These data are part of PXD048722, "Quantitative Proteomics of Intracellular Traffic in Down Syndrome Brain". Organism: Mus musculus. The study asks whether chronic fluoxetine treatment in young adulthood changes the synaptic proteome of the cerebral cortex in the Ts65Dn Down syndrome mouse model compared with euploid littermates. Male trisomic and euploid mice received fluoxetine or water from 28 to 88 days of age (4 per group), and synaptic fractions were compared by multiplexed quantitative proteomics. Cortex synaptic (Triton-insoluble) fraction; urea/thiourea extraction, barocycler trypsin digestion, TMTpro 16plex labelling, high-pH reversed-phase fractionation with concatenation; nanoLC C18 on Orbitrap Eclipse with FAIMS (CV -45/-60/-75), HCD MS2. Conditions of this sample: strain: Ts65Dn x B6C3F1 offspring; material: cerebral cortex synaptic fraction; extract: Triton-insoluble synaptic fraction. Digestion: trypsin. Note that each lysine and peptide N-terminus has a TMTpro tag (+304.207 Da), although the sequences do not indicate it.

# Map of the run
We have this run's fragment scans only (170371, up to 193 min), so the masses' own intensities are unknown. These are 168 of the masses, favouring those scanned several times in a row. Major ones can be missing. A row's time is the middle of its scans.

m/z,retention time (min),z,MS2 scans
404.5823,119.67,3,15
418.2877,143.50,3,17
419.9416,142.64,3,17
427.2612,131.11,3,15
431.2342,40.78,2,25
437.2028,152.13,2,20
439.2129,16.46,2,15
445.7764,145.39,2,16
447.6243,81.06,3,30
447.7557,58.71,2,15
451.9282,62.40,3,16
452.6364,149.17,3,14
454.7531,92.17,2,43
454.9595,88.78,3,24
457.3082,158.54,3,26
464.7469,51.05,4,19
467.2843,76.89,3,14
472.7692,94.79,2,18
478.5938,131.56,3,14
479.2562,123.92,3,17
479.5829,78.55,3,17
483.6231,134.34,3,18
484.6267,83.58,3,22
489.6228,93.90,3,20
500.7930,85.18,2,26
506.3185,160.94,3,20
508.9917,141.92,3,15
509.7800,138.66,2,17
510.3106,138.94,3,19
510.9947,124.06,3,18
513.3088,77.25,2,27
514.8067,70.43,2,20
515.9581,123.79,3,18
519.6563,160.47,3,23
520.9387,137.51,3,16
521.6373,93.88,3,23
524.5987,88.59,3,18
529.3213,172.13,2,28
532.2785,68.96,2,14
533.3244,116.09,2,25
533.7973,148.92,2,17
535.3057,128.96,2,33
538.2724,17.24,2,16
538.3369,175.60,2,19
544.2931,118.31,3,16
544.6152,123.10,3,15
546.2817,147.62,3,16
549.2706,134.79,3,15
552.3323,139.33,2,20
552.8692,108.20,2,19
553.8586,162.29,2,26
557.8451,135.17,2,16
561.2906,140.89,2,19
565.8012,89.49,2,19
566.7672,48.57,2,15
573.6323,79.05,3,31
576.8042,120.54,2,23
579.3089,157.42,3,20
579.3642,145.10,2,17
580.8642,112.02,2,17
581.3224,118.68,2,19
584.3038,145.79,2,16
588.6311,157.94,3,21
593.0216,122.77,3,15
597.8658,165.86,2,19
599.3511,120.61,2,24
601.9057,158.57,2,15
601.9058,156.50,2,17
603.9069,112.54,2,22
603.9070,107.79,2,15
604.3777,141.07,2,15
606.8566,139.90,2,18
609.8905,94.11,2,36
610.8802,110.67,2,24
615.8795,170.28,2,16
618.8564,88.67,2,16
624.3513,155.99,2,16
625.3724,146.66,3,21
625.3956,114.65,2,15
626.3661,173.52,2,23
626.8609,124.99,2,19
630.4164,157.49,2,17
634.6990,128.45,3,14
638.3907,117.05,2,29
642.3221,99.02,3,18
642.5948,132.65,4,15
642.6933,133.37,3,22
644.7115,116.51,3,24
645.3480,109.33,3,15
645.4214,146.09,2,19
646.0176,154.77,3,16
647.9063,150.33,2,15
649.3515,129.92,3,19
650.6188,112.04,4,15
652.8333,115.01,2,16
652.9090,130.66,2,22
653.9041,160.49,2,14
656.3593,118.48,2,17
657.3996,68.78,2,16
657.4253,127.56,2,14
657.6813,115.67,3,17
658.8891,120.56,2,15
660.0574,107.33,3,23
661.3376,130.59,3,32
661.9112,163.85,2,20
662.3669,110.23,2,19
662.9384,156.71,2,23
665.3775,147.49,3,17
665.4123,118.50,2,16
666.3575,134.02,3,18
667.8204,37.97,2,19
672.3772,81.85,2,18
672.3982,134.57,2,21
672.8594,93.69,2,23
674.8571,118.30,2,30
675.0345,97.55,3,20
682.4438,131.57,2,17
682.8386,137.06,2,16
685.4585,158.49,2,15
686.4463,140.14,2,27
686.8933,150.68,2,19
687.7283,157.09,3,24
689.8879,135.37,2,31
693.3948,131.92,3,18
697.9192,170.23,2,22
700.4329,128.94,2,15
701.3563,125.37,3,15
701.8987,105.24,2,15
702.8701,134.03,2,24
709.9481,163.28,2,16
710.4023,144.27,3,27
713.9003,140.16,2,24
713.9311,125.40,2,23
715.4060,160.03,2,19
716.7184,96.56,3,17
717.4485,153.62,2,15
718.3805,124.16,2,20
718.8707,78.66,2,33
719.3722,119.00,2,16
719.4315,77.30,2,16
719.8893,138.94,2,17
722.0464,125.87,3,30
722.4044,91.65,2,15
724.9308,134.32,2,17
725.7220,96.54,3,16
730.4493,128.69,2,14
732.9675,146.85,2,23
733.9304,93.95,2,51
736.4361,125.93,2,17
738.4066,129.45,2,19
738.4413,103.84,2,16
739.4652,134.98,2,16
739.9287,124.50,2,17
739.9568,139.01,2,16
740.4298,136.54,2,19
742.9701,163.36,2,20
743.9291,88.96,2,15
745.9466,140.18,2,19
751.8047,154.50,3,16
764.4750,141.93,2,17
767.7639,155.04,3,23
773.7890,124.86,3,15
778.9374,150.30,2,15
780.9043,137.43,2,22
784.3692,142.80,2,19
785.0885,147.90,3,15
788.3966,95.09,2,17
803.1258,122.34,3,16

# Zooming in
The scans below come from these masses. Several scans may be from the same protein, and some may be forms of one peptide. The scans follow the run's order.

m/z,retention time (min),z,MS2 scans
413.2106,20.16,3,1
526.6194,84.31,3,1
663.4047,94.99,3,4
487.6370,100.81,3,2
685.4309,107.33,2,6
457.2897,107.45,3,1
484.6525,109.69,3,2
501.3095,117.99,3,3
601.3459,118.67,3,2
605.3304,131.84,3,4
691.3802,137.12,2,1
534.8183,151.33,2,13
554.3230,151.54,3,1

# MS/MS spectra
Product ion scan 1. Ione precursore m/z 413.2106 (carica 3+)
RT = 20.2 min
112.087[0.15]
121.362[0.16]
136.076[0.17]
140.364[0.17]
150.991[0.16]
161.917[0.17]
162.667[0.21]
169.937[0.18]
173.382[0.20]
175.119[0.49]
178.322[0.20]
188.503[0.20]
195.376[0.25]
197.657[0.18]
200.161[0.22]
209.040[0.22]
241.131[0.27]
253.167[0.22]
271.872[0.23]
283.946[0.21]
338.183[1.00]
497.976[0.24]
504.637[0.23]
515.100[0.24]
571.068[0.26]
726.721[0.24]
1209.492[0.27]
Explained peaks: none made
Likeliest peptide: unidentified

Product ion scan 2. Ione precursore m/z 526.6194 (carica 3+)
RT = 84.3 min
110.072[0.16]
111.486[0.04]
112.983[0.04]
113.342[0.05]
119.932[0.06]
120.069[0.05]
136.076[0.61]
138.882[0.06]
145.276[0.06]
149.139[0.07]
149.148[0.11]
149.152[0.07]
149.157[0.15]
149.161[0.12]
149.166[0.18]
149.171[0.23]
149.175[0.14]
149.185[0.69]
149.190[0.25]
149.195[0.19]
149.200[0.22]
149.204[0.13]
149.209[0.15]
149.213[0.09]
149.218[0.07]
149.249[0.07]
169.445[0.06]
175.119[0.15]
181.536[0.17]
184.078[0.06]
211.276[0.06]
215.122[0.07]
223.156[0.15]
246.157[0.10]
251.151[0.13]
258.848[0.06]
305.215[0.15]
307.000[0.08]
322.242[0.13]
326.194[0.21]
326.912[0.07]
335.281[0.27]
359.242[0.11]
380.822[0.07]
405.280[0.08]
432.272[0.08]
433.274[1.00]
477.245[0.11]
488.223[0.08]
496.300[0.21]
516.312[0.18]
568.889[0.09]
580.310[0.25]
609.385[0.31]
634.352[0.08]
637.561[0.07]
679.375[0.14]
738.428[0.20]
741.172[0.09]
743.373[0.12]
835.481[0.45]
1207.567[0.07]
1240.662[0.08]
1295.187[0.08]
Explained peaks: y1 +R (175.12); y2 +A (246.16); y3 +I (359.24); y4 +H (496.30); y5 +L (609.39); y6 +E (738.43); y7 +P (835.48); b1 +Q (433.27); b2 +M[Oxidation] (580.31); b3 +Y (743.37); b2-CH4SO (516.31); b3-CH4SO (679.38); a1 (405.28); internal PELH (477.25); imm. H (110.07); imm. Y (136.08); whole tag (305.22)
Likeliest peptide: QM[Oxidation]YPELHIAR
Conf.: 0.99
Protein: Amyloid beta precursor like protein 1 (Aplp1, Q03157)

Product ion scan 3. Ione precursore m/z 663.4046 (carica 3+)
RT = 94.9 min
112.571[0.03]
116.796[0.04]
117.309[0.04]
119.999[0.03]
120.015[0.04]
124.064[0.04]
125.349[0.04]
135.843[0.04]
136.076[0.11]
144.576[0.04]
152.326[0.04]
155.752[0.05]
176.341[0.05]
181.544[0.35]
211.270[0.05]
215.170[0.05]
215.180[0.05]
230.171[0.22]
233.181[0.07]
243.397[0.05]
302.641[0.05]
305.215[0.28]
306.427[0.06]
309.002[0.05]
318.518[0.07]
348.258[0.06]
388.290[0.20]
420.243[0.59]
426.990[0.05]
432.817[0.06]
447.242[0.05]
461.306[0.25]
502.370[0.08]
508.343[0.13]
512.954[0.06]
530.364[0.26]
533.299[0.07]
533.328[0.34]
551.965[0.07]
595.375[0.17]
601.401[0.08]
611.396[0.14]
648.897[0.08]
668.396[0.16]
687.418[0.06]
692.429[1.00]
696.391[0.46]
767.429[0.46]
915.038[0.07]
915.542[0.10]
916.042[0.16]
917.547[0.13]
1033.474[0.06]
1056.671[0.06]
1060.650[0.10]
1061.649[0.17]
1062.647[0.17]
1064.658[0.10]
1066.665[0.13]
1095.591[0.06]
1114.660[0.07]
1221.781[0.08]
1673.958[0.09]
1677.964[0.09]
Explained peaks: y2 +GK (508.34); y3 +S (595.38); y4 +P (692.43); y6 +PK (1221.78); y6++ (611.40); b1 +D (420.24); b2 +L (533.33); b3 +Y (696.39); b4 +A (767.43); b6++ +PK (648.90); a3 (668.40); internal PK-CO (502.37); internal PK (530.36); internal APK (601.40); imm. Y (136.08); whole tag (305.22)
Likeliest peptide: DLYAPKPSGK
Conf.: 0.99
Protein: Protocadherin 1 (Pcdh1, F7BJK1)

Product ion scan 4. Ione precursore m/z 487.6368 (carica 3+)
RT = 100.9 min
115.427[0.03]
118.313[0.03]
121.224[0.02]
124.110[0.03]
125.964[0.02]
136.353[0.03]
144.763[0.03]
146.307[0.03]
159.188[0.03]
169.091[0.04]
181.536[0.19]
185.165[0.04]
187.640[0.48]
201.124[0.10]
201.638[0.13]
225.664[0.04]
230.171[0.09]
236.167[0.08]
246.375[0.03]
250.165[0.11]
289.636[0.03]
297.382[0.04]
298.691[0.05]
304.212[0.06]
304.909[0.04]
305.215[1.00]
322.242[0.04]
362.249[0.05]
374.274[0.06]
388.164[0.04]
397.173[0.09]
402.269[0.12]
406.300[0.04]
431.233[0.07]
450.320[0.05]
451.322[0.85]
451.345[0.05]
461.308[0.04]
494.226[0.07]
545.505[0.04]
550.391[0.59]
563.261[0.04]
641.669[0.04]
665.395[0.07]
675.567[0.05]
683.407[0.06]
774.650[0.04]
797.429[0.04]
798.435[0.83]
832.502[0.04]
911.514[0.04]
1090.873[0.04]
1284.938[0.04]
Explained peaks: y1 +K (451.32); y2 +V (550.39); b1 +P (402.27); b4 +PPS (683.41); b5 +D (798.44); b6 +I (911.51); b4-H2O (665.40); a1 (374.27); internal PPSD (397.17); whole tag (305.22)
Likeliest peptide: PPPSDIVK
Conf.: 0.99
Protein: Engulfment and cell motility protein 2 (Elmo2, Q8BHL5) (or a close relative)

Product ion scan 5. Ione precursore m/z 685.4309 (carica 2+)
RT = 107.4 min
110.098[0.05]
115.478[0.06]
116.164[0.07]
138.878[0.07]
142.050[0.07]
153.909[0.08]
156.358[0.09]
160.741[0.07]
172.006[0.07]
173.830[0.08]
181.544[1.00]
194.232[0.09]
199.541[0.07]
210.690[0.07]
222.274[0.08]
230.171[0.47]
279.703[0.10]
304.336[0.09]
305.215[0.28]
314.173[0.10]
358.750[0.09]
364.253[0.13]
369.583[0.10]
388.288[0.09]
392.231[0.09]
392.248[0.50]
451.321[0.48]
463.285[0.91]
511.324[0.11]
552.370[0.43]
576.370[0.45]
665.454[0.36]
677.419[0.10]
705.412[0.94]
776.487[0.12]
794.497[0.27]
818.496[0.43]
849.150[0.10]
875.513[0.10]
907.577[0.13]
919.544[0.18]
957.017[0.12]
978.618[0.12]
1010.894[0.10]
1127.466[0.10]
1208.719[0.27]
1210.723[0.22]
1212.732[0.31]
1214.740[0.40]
Explained peaks: y1 +K (451.32); y2 +T (552.37); y3 +L (665.45); y4 +E (794.50); y5 +I (907.58); y6 +A (978.62); b1 +S (392.25); b2 +A (463.29); b3 +I (576.37); b4 +E (705.41); b5 +L (818.50); b6 +T (919.54); y4-H2O (776.49); a1 (364.25); a4 (677.42); internal AIE (314.17); whole tag (305.22)
Likeliest peptide: SAIELTK
Conf.: 0.99
Protein: Engulfment and cell motility protein 2 (Elmo2, Q8BHL5)

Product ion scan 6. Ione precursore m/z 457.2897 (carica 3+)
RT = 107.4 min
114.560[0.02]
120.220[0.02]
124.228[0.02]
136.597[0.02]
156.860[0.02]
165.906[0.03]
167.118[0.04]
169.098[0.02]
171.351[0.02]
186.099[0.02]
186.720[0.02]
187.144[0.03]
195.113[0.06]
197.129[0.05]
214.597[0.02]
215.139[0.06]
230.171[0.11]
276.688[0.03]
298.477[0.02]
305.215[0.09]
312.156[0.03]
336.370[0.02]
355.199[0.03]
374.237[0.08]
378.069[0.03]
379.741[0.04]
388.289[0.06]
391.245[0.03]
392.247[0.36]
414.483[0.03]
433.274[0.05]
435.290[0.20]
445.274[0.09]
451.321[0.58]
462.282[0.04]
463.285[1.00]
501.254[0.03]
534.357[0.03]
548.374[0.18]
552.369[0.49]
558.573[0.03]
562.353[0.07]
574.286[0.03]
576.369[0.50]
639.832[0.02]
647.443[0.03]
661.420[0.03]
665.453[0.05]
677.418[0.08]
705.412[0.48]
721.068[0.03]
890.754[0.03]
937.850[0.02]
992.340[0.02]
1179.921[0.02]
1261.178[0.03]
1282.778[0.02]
The same neutral mass as scan 5, at another charge and at about the same time. The peaks in common include scan 5's b1, b2, b3, b4, y1, y2 and y3.
Explained peaks: y1 +K (451.32); y2 +T (552.37); y2++ (276.69); y3 +L (665.45); b1 +S (392.25); b2 +A (463.29); b3 +I (576.37); b4 +E (705.41); y2-H2O (534.36); y3-H2O (647.44); b2-H2O (445.27); a2 (435.29); a3 (548.37); a4 (677.42); internal LT-CO (187.14); internal LT-H2O (197.13); internal LT (215.14); whole tag (305.22)
Likeliest peptide: SAIELTK
Conf.: 0.95
Protein: Engulfment and cell motility protein 2 (Elmo2, Q8BHL5)

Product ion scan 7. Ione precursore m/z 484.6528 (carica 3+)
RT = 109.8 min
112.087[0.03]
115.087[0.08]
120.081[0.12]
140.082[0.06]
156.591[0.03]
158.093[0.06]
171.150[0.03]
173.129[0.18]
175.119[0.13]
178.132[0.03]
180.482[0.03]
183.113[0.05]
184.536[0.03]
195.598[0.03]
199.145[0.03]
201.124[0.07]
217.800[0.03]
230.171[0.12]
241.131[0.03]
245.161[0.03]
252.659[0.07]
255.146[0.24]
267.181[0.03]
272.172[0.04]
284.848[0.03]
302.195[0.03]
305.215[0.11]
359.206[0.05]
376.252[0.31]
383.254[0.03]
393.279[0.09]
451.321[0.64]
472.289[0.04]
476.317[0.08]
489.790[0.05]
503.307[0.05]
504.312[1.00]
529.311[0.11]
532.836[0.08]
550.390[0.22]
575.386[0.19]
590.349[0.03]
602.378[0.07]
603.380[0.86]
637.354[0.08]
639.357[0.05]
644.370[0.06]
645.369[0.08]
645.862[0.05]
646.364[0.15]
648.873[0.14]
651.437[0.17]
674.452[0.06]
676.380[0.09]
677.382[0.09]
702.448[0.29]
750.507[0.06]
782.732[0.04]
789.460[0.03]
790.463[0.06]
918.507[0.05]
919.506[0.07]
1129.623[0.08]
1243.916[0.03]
Explained peaks: y1 +K (451.32); y2 +V (550.39); y3 +T (651.44); y4 +V (750.51); b1 +A (376.25); b2 +Q (504.31); b3 +V (603.38); b4 +V (702.45); a2 (476.32); a3 (575.39); a4 (674.45); internal VV-CO (171.15); internal VT-CO (173.13); internal VT-H2O (183.11); internal VV (199.15); internal VT (201.12); whole tag (305.22)
Likeliest peptide: AQVVVTVK
Conf.: 0.99
Protein: Protocadherin 1 (Pcdh1, F7BJK1)
Likely interfering peptide: ARELFGLSPR [z=3] - y1 (175.12); y2 (272.17); y3 (359.21); y4 (472.29); y5 (529.31); y6 (676.38); y7 (789.46); y8 (918.51)

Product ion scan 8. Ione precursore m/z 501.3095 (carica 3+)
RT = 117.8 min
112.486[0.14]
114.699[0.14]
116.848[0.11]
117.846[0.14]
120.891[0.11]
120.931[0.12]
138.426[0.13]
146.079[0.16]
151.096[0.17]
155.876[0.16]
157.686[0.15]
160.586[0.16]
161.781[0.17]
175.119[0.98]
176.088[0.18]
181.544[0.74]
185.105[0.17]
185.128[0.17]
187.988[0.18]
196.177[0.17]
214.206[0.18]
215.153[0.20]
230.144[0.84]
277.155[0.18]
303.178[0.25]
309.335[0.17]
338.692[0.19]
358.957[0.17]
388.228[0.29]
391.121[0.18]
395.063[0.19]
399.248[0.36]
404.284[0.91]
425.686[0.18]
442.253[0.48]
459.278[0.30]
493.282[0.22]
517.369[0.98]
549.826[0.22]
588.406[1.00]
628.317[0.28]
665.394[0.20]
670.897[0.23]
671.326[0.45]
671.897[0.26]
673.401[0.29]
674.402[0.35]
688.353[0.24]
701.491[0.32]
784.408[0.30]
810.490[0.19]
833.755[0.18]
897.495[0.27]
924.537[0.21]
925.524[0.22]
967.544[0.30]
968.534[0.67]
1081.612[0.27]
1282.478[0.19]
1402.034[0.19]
Explained peaks: y1 +R (175.12); y3 +QR (459.28); y3++ (230.14); y5 +ND (688.35); y8++ +ALI (493.28); y9++ +I (549.83); b1 +V (404.28); b2 +I (517.37); b3 +A (588.41); b4 +L (701.49); y3-NH3 (442.25); y5-NH3 (671.33); y6-NH3 (784.41); y7-NH3 (897.50); y8-H2O (967.54); y8-NH3 (968.53); y9-NH3 (1081.61); internal IA (185.13)
Likeliest peptide: VIALINDQRR
Conf.: 0.99
Protein: Amyloid beta precursor like protein 1 (Aplp1, Q03157)

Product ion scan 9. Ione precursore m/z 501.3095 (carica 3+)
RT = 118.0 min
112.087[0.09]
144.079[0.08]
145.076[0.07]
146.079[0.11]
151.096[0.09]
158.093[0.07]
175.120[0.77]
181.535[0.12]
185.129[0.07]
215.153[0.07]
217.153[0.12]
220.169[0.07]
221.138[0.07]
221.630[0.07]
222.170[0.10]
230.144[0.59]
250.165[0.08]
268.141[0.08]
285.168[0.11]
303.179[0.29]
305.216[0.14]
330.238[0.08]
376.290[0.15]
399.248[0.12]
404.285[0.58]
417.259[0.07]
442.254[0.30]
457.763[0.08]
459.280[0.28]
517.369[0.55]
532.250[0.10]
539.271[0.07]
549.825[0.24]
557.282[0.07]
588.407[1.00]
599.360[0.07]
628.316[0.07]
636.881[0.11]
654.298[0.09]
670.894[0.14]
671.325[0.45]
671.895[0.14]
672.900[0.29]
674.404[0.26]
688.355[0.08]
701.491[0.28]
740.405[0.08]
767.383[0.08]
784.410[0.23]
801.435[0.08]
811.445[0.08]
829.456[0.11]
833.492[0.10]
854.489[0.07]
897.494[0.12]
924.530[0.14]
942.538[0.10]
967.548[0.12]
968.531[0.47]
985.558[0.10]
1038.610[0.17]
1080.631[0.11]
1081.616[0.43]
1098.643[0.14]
The same precursor as scan 8 and at about the same time. Shared peaks include scan 8's b2, b3, b4, y1, y3, y3++, y5 and y9++.
Explained peaks: y1 +R (175.12); y3 +QR (459.28); y3++ (230.14); y5 +ND (688.36); y6 +I (801.44); y7++ +L (457.76); y8 +A (985.56); y9 +I (1098.64); y9++ (549.83); b1 +V (404.29); b2 +I (517.37); b3 +A (588.41); b4 +L (701.49); y1-NH3 (158.09); y3-NH3 (442.25); y3-NH3++ (221.63); y4-NH3 (557.28); y5-NH3 (671.33); y6-NH3 (784.41); y7-NH3 (897.49); y8-H2O (967.55); y8-NH3 (968.53); y9-H2O (1080.63); y9-NH3 (1081.62); a1 (376.29); internal IA (185.13); internal QR (285.17); imm. R-NH3 (112.09); whole tag (305.22)
Likeliest peptide: VIALINDQRR
Conf.: 0.99
Protein: Amyloid beta precursor like protein 1 (Aplp1, Q03157)

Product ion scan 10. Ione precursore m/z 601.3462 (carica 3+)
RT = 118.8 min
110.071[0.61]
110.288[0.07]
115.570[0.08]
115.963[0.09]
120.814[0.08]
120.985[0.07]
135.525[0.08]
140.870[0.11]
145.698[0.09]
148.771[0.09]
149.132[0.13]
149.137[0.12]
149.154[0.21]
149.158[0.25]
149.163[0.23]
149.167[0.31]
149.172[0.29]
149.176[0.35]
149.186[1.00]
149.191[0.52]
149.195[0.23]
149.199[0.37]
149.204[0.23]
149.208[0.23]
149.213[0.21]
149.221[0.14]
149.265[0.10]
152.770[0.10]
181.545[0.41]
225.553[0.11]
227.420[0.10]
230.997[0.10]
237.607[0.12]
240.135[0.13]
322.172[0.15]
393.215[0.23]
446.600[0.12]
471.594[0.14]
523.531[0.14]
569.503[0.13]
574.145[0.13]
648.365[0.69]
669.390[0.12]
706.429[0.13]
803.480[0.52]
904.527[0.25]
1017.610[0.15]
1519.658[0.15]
Explained peaks: y6 (706.43); y7 +P (803.48); y8 +T (904.53); y9 +L (1017.61); b4 (648.37); b5++ +H (393.22); internal PAA (240.14); imm. H (110.07)
Likeliest peptide: AGSQHLTPAALLYR
Conf.: 0.90
Protein: Mitogen-activated protein kinase kinase kinase 12 (Map3k12, Q60700)

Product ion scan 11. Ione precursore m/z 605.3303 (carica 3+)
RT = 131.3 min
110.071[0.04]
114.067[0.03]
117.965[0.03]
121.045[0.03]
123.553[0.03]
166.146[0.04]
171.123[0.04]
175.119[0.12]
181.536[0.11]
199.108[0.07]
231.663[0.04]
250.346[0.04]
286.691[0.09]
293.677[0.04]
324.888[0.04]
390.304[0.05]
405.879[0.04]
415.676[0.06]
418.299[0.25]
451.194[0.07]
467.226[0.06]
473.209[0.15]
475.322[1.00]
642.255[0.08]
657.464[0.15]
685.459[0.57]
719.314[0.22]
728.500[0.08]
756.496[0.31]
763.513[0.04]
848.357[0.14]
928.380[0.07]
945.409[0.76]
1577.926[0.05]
Explained peaks: y1 +R (175.12); y3 +YE (467.23); y5 +DH (719.31); y6 +E (848.36); y7 +P (945.41); y7++ (473.21); b1 +L (418.30); b2 +G (475.32); b4 +PL (685.46); b5 +A (756.50); y6-H2O++ (415.68); y7-NH3 (928.38); a1 (390.30); a4 (657.46); a5 (728.50); internal PEDHY (642.26); imm. H (110.07)
Likeliest peptide: LGPLALPEDHYER
Conf.: 0.99
Protein: Protocadherin 1 (Pcdh1, F7BJK1)

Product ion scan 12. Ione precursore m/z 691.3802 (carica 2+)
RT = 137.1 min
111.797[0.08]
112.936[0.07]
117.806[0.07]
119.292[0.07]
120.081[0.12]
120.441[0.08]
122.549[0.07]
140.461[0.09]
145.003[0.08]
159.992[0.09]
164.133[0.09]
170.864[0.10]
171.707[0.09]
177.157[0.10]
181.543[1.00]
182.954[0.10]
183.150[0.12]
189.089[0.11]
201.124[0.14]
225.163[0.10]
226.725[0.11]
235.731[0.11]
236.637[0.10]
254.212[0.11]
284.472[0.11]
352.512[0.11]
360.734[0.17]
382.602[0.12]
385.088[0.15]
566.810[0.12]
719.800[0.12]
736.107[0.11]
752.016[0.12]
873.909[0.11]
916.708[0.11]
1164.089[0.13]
Explained peaks: none made
Likeliest peptide: no reliable match

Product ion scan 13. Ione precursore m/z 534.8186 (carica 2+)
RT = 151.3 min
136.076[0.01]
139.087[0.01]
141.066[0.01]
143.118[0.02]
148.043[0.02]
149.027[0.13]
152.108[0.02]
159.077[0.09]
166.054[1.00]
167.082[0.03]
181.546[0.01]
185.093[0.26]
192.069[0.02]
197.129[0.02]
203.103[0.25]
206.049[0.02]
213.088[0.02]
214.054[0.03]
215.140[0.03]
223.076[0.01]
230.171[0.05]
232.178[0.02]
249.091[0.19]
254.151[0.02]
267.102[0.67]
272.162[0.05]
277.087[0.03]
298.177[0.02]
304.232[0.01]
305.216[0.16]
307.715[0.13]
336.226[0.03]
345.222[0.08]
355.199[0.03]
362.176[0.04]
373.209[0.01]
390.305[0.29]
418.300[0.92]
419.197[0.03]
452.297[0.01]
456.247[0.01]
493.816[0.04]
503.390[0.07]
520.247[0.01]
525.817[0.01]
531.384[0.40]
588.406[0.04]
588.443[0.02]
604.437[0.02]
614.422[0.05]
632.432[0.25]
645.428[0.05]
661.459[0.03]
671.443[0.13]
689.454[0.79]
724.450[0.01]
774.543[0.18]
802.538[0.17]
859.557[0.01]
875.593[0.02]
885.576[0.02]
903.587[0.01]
Explained peaks: y1 +M[Oxidation] (166.05); y2 +T (267.10); b1 +L (418.30); b2 +I (531.38); b3 +T (632.43); b4 +G (689.45); b5 +L (802.54); b6 +T (903.59); y1-H2O (148.04); y2-CH4SO (203.10); y2-H2O (249.09); y3-H2O (362.18); y4-CH4SO (373.21); y4-H2O (419.20); y5-H2O (520.25); b3-H2O (614.42); b4-H2O (671.44); b6-H2O (885.58); a1 (390.31); a2 (503.39); a3 (604.44); a4 (661.46); a5 (774.54); a6 (875.59); p-H2O++ (525.82); internal TG-H2O (141.07); internal TG (159.08); internal IT-H2O (197.13); internal IT (215.14); internal ITG-H2O (254.15); internal ITG (272.16); whole tag (305.22)
Likeliest peptide: LITGLTM[Oxidation]
Conf.: 0.50
Other contenders: LLTGLTM[Oxidation] (0.50)
I/L variants: identical fragment masses.
Protein: NADH-ubiquinone oxidoreductase chain 4 (Mtnd4, P03911) (or a close relative)

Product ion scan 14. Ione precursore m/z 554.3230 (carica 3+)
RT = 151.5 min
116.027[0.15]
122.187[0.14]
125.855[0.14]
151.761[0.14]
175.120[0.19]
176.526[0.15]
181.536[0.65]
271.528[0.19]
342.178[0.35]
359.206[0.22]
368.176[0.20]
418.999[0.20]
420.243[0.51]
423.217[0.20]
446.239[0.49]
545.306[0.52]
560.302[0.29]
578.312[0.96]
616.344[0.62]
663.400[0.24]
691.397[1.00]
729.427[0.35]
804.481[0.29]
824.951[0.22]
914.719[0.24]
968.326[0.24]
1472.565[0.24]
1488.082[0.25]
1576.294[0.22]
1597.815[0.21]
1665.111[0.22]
Explained peaks: y1 +R (175.12); y3 +PS (359.21); y4 +S (446.24); y5 +V (545.31); y6 +A (616.34); y7 +L (729.43); b1 +N[Deamidated] (420.24); b3 +GT (578.31); b4 +I (691.40); b5 +L (804.48); y3-NH3 (342.18); b3-H2O (560.30); a4 (663.40)
Likeliest peptide: N[Deamidated]GTILQLAVSPSR
Conf.: 0.99
Protein: Engulfment and cell motility protein 2 (Elmo2, Q8BHL5)

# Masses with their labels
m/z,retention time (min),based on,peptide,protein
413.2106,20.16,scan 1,not assigned,-
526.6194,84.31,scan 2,QM[Oxidation]YPELHIAR,Aplp1
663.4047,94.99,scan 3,DLYAPKPSGK,Pcdh1
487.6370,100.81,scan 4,PPPSDIVK,Elmo2 (or a close relative)
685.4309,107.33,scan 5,SAIELTK,Elmo2
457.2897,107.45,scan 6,SAIELTK,Elmo2
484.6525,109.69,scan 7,AQVVVTVK,Pcdh1
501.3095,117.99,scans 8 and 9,VIALINDQRR,Aplp1
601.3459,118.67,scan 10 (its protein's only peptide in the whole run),AGSQHLTPAALLYR,Map3k12 (rests on one peptide)
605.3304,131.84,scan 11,LGPLALPEDHYER,Pcdh1
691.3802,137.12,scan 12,not assigned,-
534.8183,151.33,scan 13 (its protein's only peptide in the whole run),LITGLTM[Oxidation] (I or L uncertain),Mtnd4 (or a close relative) (rests on one peptide)
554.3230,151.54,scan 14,N[Deamidated]GTILQLAVSPSR,Elmo2

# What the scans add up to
- Scans 2, 8 and 9: 2 peptides of Amyloid beta precursor like protein 1 (Aplp1, Q03157). These scans cover residues 97-106 and 384-393 of its 654 residues.
- Scans 3, 7 and 11: 3 peptides of Protocadherin 1 (Pcdh1, F7BJK1). These scans cover residues 210-217, 734-743 and 918-930 of its 1077 residues.
- Scans 4, 5, 6 and 14: 3 peptides of Engulfment and cell motility protein 2 (Elmo2, Q8BHL5). These scans cover residues 2-9, 71-83 and 421-427 of its 732 residues. 1 of the peptides could also come from a close relative.